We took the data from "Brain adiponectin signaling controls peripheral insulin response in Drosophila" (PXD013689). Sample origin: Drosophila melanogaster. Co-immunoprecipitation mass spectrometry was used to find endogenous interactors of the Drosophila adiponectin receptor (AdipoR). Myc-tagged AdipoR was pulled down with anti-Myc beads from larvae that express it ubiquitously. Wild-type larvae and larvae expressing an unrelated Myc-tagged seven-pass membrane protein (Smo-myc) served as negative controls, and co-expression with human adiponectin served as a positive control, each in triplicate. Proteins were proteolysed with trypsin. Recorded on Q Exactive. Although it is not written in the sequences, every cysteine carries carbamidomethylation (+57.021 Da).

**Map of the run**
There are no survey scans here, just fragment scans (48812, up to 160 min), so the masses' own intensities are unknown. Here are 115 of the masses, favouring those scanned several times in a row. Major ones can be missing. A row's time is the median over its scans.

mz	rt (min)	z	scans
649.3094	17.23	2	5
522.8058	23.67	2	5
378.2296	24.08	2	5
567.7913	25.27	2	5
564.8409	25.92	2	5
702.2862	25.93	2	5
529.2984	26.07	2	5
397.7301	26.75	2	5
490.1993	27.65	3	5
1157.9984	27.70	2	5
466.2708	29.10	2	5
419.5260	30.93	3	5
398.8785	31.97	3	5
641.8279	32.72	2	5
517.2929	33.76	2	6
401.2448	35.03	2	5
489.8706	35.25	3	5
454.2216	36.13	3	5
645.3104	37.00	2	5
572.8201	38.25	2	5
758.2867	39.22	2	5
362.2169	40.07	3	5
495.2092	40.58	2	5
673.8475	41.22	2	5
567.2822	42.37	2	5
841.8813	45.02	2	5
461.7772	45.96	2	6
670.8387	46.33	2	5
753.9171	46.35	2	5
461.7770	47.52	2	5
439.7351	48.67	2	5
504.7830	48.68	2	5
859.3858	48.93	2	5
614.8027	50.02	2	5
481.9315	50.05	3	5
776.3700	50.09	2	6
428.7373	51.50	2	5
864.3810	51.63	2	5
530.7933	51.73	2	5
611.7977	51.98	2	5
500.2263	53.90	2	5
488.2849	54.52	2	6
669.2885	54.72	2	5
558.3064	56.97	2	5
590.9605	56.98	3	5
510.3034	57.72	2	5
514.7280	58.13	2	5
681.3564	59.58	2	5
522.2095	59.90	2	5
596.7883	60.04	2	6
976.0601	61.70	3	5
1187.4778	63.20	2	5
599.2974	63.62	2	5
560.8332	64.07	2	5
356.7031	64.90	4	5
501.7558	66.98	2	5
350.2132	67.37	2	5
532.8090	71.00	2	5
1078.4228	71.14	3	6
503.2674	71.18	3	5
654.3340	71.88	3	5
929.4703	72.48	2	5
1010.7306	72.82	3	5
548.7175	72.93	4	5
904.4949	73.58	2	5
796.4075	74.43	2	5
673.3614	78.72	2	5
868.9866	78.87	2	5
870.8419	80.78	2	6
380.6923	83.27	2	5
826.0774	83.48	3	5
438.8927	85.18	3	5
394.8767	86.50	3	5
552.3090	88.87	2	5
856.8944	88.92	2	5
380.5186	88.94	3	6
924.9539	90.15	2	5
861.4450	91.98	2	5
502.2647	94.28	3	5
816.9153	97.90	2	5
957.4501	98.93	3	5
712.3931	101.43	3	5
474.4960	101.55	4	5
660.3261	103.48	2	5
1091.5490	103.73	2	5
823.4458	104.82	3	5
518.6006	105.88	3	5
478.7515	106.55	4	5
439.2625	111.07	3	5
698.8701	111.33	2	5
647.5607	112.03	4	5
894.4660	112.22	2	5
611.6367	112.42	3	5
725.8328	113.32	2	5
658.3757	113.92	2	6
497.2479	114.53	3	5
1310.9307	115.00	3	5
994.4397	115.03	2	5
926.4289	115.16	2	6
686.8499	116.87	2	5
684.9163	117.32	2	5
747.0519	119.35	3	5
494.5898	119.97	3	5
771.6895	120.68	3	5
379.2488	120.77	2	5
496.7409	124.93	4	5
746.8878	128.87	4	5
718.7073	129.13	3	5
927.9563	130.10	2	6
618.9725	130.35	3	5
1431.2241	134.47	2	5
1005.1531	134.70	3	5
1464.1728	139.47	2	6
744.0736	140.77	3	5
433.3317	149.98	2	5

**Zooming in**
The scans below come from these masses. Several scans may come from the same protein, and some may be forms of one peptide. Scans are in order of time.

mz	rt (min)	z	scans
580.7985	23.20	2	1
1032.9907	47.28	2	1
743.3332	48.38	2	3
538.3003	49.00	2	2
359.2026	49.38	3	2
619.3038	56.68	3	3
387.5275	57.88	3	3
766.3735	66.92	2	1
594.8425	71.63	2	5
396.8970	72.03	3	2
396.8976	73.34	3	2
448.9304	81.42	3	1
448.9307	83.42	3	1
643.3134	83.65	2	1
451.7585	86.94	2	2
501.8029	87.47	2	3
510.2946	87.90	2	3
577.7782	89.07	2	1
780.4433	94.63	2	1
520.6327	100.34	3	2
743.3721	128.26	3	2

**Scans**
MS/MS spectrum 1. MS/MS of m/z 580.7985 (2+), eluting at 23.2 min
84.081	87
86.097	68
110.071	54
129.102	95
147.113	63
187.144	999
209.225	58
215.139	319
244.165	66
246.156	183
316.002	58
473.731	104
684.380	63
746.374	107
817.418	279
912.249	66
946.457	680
Sequence: TIEANEKEAR (90%)
Source protein: Pescadillo homolog (CG4364, Q9VL96)
Marked peaks: y2 246.156, y6 746.374, y7 817.418, y8 946.457, y8^2 473.731, b2 215.139, a2 187.144, imm K-17 84.081, imm L/I 86.097

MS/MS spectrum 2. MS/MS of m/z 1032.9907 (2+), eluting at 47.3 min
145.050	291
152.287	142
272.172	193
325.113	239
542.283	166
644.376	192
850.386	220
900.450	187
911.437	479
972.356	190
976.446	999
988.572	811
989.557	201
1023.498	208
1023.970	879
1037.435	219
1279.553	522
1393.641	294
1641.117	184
Sequence: unknown

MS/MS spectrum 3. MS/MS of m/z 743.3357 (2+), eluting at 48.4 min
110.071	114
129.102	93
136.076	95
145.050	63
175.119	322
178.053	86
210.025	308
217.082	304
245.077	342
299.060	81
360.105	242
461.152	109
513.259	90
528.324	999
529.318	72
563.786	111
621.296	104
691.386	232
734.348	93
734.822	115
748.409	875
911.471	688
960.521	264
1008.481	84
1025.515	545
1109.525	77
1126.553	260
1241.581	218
Sequence: DEDTNYGYPQKR (99%)
Source protein: Small ribosomal subunit protein RACK1 (Rack1, O18640)
Marked peaks: y1 175.119, y4 528.324, y5 691.386, y6 748.409, y7 911.471, y8 1025.515, y8^2 513.259, y9 1126.553, y9^2 563.786, y10 1241.581, y10^2 621.296, b2 245.077, b3 360.105, b4 461.152, y8-17 1008.481, y9-17 1109.525, a2 217.082, precursor-17^2 734.822, imm Y 136.076

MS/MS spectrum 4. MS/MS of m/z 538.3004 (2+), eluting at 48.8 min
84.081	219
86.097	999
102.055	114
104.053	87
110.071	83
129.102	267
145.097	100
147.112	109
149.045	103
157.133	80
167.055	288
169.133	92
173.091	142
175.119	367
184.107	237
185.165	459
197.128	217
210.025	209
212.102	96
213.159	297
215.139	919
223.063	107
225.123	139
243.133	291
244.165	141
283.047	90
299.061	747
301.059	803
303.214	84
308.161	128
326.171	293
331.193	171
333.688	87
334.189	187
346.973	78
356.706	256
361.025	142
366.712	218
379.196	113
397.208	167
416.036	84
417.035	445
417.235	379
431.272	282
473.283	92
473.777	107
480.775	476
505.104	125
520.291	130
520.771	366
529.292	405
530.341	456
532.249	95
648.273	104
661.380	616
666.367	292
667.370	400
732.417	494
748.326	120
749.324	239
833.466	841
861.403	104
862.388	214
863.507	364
Sequence: ELTAMVQKR (99%)
Source protein: Small ribosomal subunit protein uS3 (RpS3, Q06559)
Marked peaks: y1 175.119, y2 303.214, y3 431.272, y4 530.341, y5 661.380, y5^2 331.193, y6 732.417, y6^2 366.712, y7 833.466, y7^2 417.235, y8^2 473.777, b2 243.133, b2-18 225.123, b3-18 326.171, b4-18 397.208, a1 102.055, a2 215.139, precursor-18^2 529.292, internal-TA-28 145.097, internal-TA 173.091, imm K-17 84.081, imm L/I 86.097, imm M 104.053

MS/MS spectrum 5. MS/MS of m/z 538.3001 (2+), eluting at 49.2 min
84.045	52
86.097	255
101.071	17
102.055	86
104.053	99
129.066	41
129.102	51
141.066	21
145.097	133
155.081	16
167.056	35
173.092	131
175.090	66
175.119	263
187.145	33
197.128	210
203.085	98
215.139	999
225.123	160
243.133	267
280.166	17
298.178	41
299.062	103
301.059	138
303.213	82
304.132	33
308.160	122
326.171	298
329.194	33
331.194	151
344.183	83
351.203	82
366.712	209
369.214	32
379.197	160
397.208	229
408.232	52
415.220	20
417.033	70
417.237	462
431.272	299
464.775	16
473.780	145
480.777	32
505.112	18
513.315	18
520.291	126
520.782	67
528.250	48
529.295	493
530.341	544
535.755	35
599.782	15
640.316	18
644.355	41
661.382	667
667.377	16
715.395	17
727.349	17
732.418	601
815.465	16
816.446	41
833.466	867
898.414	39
The same precursor as scan 4 and at about the same time. Shared peaks include that scan's y4, y5, y5^2, y6, y6^2, y7, y7^2 and y8^2.
Sequence: ELTAMVQKR (99%)
Source protein: Small ribosomal subunit protein uS3 (RpS3, Q06559)
Marked peaks: y1 175.119, y2 303.213, y3 431.272, y4 530.341, y5 661.382, y5^2 331.194, y6 732.418, y6^2 366.712, y7 833.466, y7^2 417.237, y8^2 473.780, b2 243.133, b3 344.183, b4 415.220, y4-17 513.315, y5-17 644.355, y6-17 715.395, y7-17 816.446, y7-18^2 408.232, y8-18^2 464.775, b2-18 225.123, b3-18 326.171, b4-18 397.208, b5-18 528.250, a1 102.055, a2 215.139, precursor-18^2 529.295, internal-TA-28 145.097, internal-TA-18 155.081, internal-TA 173.092, internal-TAM 304.132, imm E-18 84.045, imm L/I 86.097, imm Q 101.071, imm M 104.053
Probably co-isolated: MALTGAATGNSSSHGPR (3+, m/z 538.93): b2 203.085, y3 329.194, y6 640.316, y7 727.349, y9 898.414

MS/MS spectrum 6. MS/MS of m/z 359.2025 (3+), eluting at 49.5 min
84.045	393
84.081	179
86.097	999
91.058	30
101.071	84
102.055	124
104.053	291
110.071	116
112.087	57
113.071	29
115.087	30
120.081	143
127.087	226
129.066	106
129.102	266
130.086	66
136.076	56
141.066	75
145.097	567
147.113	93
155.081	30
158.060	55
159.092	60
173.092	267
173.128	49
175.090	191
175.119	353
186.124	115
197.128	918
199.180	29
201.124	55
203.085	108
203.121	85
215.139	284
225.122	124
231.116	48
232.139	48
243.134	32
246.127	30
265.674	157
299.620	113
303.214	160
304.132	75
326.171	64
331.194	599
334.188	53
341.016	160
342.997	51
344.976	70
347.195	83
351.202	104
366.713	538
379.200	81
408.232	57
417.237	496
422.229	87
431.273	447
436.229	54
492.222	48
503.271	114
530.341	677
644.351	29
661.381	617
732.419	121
Same neutral mass as scan 5, at another charge and at about the same time. Shared peaks include that scan's y2, y3, y4, y5, y5^2, y6, y6^2 and y7^2.
Sequence: ELTAMVQKR (99%)
Source protein: Small ribosomal subunit protein uS3 (RpS3, Q06559)
Marked peaks: y1 175.119, y2 303.214, y3 431.273, y4 530.341, y4^2 265.674, y5 661.381, y5^2 331.194, y6 732.419, y6^2 366.713, y7^2 417.237, b2 243.134, y5-17 644.351, y7-18^2 408.232, b2-18 225.122, b3-18 326.171, a1 102.055, a2 215.139, internal-TA-28 145.097, internal-TA-18 155.081, internal-TA 173.092, internal-AM-28 175.090, internal-AM 203.085, internal-MV-28 203.121, internal-MV 231.116, internal-TAM 304.132, imm E-18 84.045, imm K-17 84.081, imm L/I 86.097, imm Q 101.071, imm M 104.053, imm R-17 112.087

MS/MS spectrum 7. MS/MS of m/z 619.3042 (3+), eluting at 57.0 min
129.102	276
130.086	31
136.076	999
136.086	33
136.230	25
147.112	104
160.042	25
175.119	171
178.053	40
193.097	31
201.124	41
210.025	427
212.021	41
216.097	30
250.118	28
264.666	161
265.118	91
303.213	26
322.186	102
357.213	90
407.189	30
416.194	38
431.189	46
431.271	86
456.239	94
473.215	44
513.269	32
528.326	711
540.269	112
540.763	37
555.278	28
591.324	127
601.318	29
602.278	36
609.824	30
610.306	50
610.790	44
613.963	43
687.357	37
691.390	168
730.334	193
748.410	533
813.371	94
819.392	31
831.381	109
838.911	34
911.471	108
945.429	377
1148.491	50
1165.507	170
Relative to scan 3, this peptide measures about 370.23 Da heavier. The peaks in common include that scan's y1, y4, y5, y6 and y7. Moved by the same mass: scan 3's b3 to 730.334 (b6 here), b4 to 831.381 (b7 here).
Sequence: LTRDEDTNYGYPQKR (99%)
Source protein: Small ribosomal subunit protein RACK1 (Rack1, O18640)
Marked peaks: y1 175.119, y2 303.213, y3 431.271, y4 528.326, y4^2 264.666, y5 691.390, y6 748.410, y7 911.471, y7^2 456.239, b6 730.334, b7 831.381, b7^2 416.194, b8 945.429, b8^2 473.215, b10 1165.507, b7-18 813.371, b7-18^2 407.189, b10-17 1148.491, internal-TN 216.097, imm Y 136.076

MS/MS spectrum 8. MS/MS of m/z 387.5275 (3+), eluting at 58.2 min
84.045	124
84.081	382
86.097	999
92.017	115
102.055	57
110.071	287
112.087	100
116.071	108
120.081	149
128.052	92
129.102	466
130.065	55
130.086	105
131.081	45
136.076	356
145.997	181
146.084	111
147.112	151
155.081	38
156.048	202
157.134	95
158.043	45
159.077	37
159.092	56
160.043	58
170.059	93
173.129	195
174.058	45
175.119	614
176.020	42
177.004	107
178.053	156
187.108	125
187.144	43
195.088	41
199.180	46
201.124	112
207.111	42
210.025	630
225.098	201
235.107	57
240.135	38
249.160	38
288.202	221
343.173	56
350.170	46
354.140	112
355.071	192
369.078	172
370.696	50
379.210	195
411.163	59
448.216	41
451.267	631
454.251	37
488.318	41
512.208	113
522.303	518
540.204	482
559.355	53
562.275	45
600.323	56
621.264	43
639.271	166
Sequence: SHEGEVAYIR (99%)
Source protein: LD40489p (SF2, Q9V3W7)
Marked peaks: y1 175.119, y2 288.202, y3 451.267, y4 522.303, b2 225.098, b3 354.140, b4 411.163, b5 540.204, b6 639.271, b6-18 621.264, a5 512.208, internal-AY-28 207.111, internal-AY 235.107, imm E-18 84.045, imm L/I 86.097, imm E 102.055, imm H 110.071, imm R-17 112.087, imm Y 136.076

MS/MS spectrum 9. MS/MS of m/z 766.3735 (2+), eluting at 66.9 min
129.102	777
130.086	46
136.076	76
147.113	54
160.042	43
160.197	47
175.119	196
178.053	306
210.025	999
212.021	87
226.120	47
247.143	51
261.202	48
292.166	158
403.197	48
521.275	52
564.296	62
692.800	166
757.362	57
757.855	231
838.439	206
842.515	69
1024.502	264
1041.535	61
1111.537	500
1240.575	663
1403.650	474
Sequence: KYESGEATQYISR (99%)
Source protein: Pescadillo homolog (CG4364, Q9VL96)
Marked peaks: y1 175.119, y7 838.439, y9 1024.502, y10 1111.537, y11 1240.575, y12 1403.650, b2 292.166, y4-17 521.275, b3-18 403.197, precursor-18^2 757.362, precursor-17^2 757.855, imm Y 136.076

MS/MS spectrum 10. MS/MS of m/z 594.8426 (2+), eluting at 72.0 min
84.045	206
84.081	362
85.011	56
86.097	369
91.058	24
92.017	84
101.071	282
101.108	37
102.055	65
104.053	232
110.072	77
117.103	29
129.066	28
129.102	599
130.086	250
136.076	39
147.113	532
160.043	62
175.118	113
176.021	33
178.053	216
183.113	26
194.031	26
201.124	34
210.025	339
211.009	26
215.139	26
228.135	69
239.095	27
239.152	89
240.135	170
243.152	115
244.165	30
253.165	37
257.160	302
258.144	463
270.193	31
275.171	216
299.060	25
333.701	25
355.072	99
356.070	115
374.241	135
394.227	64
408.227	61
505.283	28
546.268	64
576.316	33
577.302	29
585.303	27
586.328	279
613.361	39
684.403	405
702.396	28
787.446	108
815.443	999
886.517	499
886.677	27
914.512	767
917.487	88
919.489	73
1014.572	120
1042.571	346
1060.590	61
Sequence: IRELTAMVQK (99%)
Source protein: Small ribosomal subunit protein uS3 (RpS3, Q06559)
Marked peaks: y1 147.113, y2 275.171, y3 374.241, y4 505.283, y5 576.316, y8 919.489, b2 270.193, b5 613.361, b6 684.403, b7 815.443, b7^2 408.227, b8 914.512, b9 1042.571, y1-18 129.102, y1-17 130.086, y2-18 257.160, y2-17 258.144, b2-17 253.165, b6-18^2 333.701, a7 787.446, a8 886.517, a9 1014.572, precursor-17^2 586.328, internal-LT 215.139, internal-VQ 228.135, imm E-18 84.045, imm K-17 84.081, imm L/I 86.097, imm Q 101.071, imm K 101.108, imm E 102.055, imm M 104.053

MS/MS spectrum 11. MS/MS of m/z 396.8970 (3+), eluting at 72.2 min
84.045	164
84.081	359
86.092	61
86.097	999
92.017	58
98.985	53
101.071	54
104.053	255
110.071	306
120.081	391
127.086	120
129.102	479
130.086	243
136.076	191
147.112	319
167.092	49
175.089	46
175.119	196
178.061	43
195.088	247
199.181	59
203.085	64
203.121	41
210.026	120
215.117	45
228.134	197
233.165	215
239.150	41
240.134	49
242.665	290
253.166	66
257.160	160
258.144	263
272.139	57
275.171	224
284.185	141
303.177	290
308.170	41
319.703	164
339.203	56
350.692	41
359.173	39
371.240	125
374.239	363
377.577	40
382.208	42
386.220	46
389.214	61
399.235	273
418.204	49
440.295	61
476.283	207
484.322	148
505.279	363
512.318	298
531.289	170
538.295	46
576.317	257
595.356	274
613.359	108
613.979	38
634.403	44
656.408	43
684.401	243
Same neutral mass as scan 10, at another charge and at about the same time. The peaks in common include that scan's b6, y1, y2, y3, y4 and y5.
Sequence: IRELTAMVQK (99%)
Source protein: Small ribosomal subunit protein uS3 (RpS3, Q06559)
Marked peaks: y1 147.112, y2 275.171, y3 374.239, y4 505.279, y5 576.317, y9^2 538.295, b3 399.235, b4 512.318, b6 684.401, y1-18 129.102, y1-17 130.086, y2-18 257.160, y2-17 258.144, b2-17 253.166, b2-17^2 127.086, b3-17 382.208, b5-18 595.356, a3 371.240, a4 484.322, a6 656.408, internal-AM-28 175.089, internal-AM 203.085, internal-VQ 228.134, internal-MVQ 359.173, imm E-18 84.045, imm K-17 84.081, imm L/I 86.097, imm Q 101.071, imm M 104.053

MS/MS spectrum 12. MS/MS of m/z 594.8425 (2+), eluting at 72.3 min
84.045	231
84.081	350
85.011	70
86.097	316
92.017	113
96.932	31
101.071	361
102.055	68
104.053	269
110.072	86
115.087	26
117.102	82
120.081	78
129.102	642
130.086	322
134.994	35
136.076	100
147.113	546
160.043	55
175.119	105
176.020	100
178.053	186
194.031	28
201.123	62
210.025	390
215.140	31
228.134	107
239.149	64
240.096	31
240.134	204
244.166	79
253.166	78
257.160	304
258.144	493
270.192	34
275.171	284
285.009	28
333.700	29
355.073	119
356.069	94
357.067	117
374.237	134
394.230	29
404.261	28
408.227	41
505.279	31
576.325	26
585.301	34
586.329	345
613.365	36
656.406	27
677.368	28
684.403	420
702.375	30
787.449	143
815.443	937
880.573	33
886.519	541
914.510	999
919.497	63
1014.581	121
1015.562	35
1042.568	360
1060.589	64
Same precursor as scan 10 and at about the same time. Recurring here: that scan's b7^2, b8, b9, y1, y2, y3, y4 and y8.
Sequence: IRELTAMVQK (99%)
Source protein: Small ribosomal subunit protein uS3 (RpS3, Q06559)
Marked peaks: y1 147.113, y2 275.171, y3 374.237, y4 505.279, y6 677.368, y8 919.497, b2 270.192, b5 613.365, b6 684.403, b7 815.443, b7^2 408.227, b8 914.510, b9 1042.568, y1-18 129.102, y1-17 130.086, y2-18 257.160, y2-17 258.144, b2-17 253.166, b6-18^2 333.700, a6 656.406, a7 787.449, a8 886.519, a9 1014.581, precursor-17^2 586.329, internal-LT 215.140, internal-VQ 228.134, imm E-18 84.045, imm K-17 84.081, imm L/I 86.097, imm Q 101.071, imm E 102.055, imm M 104.053

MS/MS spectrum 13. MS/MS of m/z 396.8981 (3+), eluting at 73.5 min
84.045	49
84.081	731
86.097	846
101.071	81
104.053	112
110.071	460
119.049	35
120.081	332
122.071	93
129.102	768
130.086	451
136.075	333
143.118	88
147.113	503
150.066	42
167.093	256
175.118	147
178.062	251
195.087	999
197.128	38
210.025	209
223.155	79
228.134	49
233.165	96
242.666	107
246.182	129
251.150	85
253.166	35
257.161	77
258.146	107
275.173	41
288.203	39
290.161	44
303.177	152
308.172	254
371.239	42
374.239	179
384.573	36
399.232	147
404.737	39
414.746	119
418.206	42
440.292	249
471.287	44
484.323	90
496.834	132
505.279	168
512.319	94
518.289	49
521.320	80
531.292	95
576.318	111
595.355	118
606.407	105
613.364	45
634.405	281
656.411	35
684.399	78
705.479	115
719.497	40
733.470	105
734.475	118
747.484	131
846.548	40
The same neutral mass as scan 10, in a different charge state, but 2 min later. The peaks in common include scan 10's b5, b6, y1, y2, y3, y4 and y5.
Sequence: IRELTAMVQK (99%)
Source protein: Small ribosomal subunit protein uS3 (RpS3, Q06559)
Marked peaks: y1 147.113, y2 275.173, y3 374.239, y4 505.279, y5 576.318, b3 399.232, b4 512.319, b5 613.364, b6 684.399, y1-18 129.102, y1-17 130.086, y2-18 257.161, y2-17 258.146, b2-17 253.166, b5-18 595.355, a3 371.239, a4 484.323, a6 656.411, imm E-18 84.045, imm K-17 84.081, imm L/I 86.097, imm Q 101.071, imm M 104.053

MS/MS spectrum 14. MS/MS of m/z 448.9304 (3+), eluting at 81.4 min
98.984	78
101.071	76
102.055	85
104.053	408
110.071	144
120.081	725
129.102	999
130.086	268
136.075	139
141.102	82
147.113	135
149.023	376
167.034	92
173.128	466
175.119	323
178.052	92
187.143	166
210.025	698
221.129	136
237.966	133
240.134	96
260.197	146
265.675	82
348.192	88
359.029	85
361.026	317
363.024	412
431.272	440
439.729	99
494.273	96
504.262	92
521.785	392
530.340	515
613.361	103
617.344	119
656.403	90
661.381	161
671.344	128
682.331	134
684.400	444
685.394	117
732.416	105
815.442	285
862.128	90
Against scan 13, the neutral mass is about 156.10 Da heavier. The peaks in common include scan 13's b5 and b6. Moved by the same mass: scan 13's y2 to 431.272 (y3 here), y3 to 530.340 (y4 here), y4 to 661.381 (y5 here), y5 to 732.416 (y6 here).
Sequence: IRELTAMVQKR (99%)
Source protein: Small ribosomal subunit protein uS3 (RpS3, Q06559)
Marked peaks: y1 175.119, y3 431.272, y4 530.340, y4^2 265.675, y5 661.381, y6 732.416, b5 613.361, b6 684.400, b7 815.442, b9^2 521.785, a6 656.403, imm Q 101.071, imm E 102.055, imm M 104.053

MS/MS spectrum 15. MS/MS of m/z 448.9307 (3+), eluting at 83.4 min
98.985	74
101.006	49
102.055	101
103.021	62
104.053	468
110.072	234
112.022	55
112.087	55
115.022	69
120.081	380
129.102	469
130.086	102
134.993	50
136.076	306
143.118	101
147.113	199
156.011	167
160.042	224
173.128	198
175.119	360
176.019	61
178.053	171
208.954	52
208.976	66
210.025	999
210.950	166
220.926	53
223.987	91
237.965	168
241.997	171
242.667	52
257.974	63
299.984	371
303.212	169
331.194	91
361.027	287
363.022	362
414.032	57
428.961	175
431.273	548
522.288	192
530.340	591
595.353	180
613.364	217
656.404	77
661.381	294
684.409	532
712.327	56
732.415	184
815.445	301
The same precursor as scan 14, but 2 min later. The peaks in common include that scan's b5, b6, b7, y1, y3, y4, y5 and y6.
Sequence: IRELTAMVQKR (99%)
Source protein: Small ribosomal subunit protein uS3 (RpS3, Q06559)
Marked peaks: y1 175.119, y2 303.212, y3 431.273, y4 530.340, y5 661.381, y5^2 331.194, y6 732.415, b5 613.364, b6 684.409, b7 815.445, b5-18 595.353, a6 656.404, imm E 102.055, imm M 104.053, imm R-17 112.087

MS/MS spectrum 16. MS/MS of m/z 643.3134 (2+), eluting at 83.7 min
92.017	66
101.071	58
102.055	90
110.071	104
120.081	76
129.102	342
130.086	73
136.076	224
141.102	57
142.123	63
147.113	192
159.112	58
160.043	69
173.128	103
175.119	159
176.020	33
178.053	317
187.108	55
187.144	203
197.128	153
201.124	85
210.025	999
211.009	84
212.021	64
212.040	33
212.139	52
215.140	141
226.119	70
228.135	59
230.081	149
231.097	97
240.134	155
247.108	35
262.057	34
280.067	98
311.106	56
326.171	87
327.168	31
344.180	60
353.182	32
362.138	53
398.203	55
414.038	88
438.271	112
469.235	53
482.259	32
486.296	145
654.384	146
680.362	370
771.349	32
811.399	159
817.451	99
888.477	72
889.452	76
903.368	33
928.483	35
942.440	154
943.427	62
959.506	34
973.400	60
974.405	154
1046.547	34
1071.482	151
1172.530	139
Sequence: ITEMMPTTYAK (99%)
Source protein: Nuclear cap-binding protein subunit 1 (Cbp80, Q7K4N3)
Marked peaks: y1 147.113, y4 482.259, y6 680.362, y7 811.399, y8 942.440, y9 1071.482, y10 1172.530, b2 215.140, b3 344.180, y1-18 129.102, y1-17 130.086, y2-17 201.124, b2-18 197.128, b3-18 326.171, a2 187.144, internal-TEM 362.138, imm E 102.055, imm Y 136.076

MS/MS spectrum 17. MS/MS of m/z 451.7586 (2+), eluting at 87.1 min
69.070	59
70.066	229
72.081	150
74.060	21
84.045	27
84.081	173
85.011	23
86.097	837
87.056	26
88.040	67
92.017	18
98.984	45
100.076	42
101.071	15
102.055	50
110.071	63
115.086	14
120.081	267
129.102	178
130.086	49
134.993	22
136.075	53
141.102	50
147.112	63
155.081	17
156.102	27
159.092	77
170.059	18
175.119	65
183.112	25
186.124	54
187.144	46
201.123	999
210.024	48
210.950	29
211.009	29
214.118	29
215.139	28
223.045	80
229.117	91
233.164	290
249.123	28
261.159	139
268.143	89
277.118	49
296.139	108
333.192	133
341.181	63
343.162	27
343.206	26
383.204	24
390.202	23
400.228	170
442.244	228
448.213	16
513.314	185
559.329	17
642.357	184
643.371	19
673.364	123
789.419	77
Sequence: IFEIGPAR (99%)
Source protein: Actin-related protein 1 (Arp1, P45889)
Marked peaks: y1 175.119, y3 343.206, y4 400.228, y5 513.314, y6 642.357, y7 789.419, b2 261.159, b3 390.202, y4-17 383.204, a2 233.164, internal-GP 155.081, internal-FE-28 249.123, internal-FE 277.118, imm P 70.066, imm E-18 84.045, imm L/I 86.097, imm E 102.055, imm F 120.081

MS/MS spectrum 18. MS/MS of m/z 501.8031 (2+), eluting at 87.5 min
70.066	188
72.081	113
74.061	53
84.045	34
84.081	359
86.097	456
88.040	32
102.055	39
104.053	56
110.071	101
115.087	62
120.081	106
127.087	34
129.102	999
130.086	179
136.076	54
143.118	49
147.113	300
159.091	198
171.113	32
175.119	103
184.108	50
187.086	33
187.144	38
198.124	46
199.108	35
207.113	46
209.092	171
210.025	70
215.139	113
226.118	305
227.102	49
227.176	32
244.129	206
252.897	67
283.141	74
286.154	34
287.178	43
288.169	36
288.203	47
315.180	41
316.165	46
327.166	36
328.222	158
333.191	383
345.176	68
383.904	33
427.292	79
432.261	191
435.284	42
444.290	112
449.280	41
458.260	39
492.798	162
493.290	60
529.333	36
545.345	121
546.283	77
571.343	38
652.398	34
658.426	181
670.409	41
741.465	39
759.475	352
Sequence: DKTLIVWK (99%)
Source protein: Small ribosomal subunit protein RACK1 (Rack1, O18640)
Marked peaks: y1 147.113, y2 333.191, y3 432.261, y4 545.345, y5 658.426, y6 759.475, y7^2 444.290, b2 244.129, b3 345.176, b4 458.260, b5 571.343, b6 670.409, y1-18 129.102, y1-17 130.086, y2-18 315.180, y2-17 316.165, y6-18 741.465, y7-18^2 435.284, b2-18 226.118, b2-17 227.102, b3-18 327.166, b6-18 652.398, a1 88.040, precursor-18^2 492.798, precursor-17^2 493.290, internal-TL-28 187.144, internal-TL 215.139, internal-LI 227.176, internal-VW 286.154, internal-TLI 328.222, internal-TLIV 427.292, imm V 72.081, imm T 74.061, imm K-17 84.081, imm L/I 86.097, imm W 159.091

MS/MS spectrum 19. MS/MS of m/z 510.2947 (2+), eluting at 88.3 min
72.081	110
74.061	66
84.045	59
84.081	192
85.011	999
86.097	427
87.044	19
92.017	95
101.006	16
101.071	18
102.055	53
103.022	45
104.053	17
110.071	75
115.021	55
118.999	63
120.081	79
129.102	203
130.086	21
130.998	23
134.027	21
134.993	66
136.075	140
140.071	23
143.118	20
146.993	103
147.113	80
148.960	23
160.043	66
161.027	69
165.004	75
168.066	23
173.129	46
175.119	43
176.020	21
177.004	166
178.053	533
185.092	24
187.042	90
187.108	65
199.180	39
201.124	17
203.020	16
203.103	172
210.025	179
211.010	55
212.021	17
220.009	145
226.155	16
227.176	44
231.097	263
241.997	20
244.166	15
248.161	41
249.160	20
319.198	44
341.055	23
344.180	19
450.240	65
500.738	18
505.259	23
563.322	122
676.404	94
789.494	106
Sequence: TEIIIMATK (99%)
Source protein: Small ribosomal subunit protein uS3 (RpS3, Q06559)
Marked peaks: y1 147.113, y2 248.161, y3 319.198, y4 450.240, y5 563.322, y6 676.404, y7 789.494, b2 231.097, b3 344.180, y1-18 129.102, y1-17 130.086, a1 74.061, a2 203.103, imm E-18 84.045, imm K-17 84.081, imm L/I 86.097, imm E 102.055, imm M 104.053

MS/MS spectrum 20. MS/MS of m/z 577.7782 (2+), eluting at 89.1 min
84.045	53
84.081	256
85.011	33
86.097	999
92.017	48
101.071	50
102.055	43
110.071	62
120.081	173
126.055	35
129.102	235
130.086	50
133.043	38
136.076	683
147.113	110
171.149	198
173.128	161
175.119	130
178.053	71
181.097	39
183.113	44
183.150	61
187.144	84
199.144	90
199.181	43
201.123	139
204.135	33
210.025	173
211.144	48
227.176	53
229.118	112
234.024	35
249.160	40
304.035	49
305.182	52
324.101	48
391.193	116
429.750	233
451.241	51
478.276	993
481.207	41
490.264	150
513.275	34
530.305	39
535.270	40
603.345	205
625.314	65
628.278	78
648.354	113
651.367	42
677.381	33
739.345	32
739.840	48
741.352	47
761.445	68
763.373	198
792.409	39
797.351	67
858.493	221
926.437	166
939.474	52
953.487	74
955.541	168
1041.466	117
Sequence: LDYCLVSER (99%)
Source protein: Recombination repair protein 1 (Rrp1, P27864)
Marked peaks: y1 175.119, y3 391.193, y4 490.264, y5 603.345, y6 763.373, y7 926.437, y8 1041.466, b2 229.118, a2 201.123, imm E-18 84.045, imm L/I 86.097, imm E 102.055, imm C(cam) 133.043, imm Y 136.076
Probably co-isolated: VVPPILTETGK (2+, m/z 577.34): y1 147.113, b2 199.144, y2 204.135, y3 305.182, y5 535.270, y6 648.354, y7 761.445, y8 858.493, y9 955.541

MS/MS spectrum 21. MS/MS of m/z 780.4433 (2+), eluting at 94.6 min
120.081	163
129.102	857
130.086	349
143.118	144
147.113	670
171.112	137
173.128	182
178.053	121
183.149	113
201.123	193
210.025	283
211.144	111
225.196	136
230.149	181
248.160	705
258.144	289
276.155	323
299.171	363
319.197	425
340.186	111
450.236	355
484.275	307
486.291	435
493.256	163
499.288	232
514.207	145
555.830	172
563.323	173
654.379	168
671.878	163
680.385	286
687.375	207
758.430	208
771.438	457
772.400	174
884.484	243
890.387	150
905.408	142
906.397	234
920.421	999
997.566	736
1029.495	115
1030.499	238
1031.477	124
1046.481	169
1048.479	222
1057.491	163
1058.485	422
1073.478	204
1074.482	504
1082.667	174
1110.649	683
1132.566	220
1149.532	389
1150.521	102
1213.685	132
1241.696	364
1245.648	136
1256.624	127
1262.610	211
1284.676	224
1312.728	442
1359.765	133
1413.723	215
Relative to scan 19, this peptide measures about 540.30 Da heavier. The peaks in common include scan 19's y1, y2, y3, y4 and y5. Shifted by that mass: that scan's b3 to 884.484 (b8 here).
Sequence: VTPSRTEIIIMATK (99%)
Source protein: Small ribosomal subunit protein uS3 (RpS3, Q06559)
Marked peaks: y1 147.113, y2 248.160, y3 319.197, y4 450.236, y5 563.323, y12 1359.765, y12^2 680.385, b2 201.123, b8 884.484, b9 997.566, b9^2 499.288, b10 1110.649, b10^2 555.830, b11 1241.696, b12 1312.728, y1-18 129.102, y1-17 130.086, y2-18 230.149, y12-17^2 671.878, a2 173.128, precursor-18^2 771.438

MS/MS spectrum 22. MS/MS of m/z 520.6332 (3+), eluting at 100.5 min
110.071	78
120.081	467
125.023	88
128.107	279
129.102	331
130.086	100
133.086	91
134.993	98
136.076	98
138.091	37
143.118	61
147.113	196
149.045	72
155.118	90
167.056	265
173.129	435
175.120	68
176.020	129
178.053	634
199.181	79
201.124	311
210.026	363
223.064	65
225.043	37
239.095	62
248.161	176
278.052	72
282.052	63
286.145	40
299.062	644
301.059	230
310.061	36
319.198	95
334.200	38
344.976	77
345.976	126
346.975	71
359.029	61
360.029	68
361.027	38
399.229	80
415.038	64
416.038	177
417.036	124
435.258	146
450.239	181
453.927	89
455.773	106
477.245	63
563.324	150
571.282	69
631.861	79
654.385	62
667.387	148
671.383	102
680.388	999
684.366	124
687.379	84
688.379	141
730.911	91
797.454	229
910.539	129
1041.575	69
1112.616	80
The same neutral mass as scan 21, in a different charge state, but 6 min later. The peaks in common include that scan's b2, y1, y2, y3, y4, y5 and y12^2.
Sequence: VTPSRTEIIIMATK (99%)
Source protein: Small ribosomal subunit protein uS3 (RpS3, Q06559)
Marked peaks: y1 147.113, y2 248.161, y3 319.198, y4 450.239, y5 563.324, y11^2 631.861, y12^2 680.388, y12^3 453.927, y13^2 730.911, b2 201.124, y1-18 129.102, y1-17 130.086, y12-18^2 671.383, a2 173.129, internal-PSRTE 571.282, internal-PSRTEI 684.366

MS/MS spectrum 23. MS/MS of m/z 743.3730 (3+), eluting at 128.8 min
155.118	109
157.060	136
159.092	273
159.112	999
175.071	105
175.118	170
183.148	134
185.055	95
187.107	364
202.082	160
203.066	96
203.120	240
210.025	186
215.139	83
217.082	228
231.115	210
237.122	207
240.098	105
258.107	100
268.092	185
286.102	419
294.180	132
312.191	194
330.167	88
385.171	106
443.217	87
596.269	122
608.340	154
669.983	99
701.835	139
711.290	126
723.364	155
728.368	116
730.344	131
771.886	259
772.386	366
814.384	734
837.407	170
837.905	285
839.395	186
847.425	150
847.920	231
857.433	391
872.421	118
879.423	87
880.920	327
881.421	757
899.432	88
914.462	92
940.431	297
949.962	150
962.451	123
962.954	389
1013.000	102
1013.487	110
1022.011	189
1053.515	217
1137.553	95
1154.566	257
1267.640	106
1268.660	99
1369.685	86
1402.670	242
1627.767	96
Sequence: VMVTGLPASGSWQDLKDHMR (90%)
Source protein: LD40489p (SF2, Q9V3W7)
Marked peaks: y1 175.118, y3 443.217, y7 914.462, y12^2 730.344, y14 1627.767, y14^2 814.384, y16^2 899.432, y17^2 949.962, b2 231.115, a2 203.120, imm W 159.092

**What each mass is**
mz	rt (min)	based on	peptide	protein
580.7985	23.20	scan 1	TIEANEKEAR	CG4364
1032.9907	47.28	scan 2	unknown	-
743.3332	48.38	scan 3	DEDTNYGYPQKR	Rack1
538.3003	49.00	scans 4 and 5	ELTAMVQKR	RpS3
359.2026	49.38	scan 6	ELTAMVQKR	RpS3
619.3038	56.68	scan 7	LTRDEDTNYGYPQKR	Rack1
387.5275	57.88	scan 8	SHEGEVAYIR	SF2
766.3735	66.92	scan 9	KYESGEATQYISR	CG4364
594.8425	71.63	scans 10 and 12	IRELTAMVQK	RpS3
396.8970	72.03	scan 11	IRELTAMVQK	RpS3
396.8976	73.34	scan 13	IRELTAMVQK	RpS3
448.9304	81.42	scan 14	IRELTAMVQKR	RpS3
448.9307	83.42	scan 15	IRELTAMVQKR	RpS3
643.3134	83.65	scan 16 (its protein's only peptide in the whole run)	ITEMMPTTYAK	Cbp80 (rests on one peptide)
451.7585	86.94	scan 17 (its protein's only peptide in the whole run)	IFEIGPAR	Arp1 (rests on one peptide)
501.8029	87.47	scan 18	DKTLIVWK	Rack1
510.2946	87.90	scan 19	TEIIIMATK	RpS3
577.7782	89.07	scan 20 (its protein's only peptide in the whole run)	LDYCLVSER	Rrp1 (rests on one peptide)
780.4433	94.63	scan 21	VTPSRTEIIIMATK	RpS3
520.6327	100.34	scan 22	VTPSRTEIIIMATK	RpS3
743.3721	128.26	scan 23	VMVTGLPASGSWQDLKDHMR	SF2

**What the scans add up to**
- Scans 1 and 9: 2 peptides of Pescadillo homolog (CG4364, Q9VL96). These scans cover residues 6-18 and 595-604 of its 627 residues.
- Scans 3, 7 and 18: 3 peptides of Small ribosomal subunit protein RACK1 (Rack1, O18640). These scans cover residues 37-59 of its 318 residues.
- Scans 4, 5, 6, 10, 11, 12, 13, 14, 15, 19, 21 and 22: 5 peptides of Small ribosomal subunit protein uS3 (RpS3, Q06559). These scans cover residues 43-56 and 68-78 of its 246 residues.
- Scans 8 and 23: 2 peptides of LD40489p (SF2, Q9V3W7). These scans cover residues 117-136 and 176-185 of its 255 residues.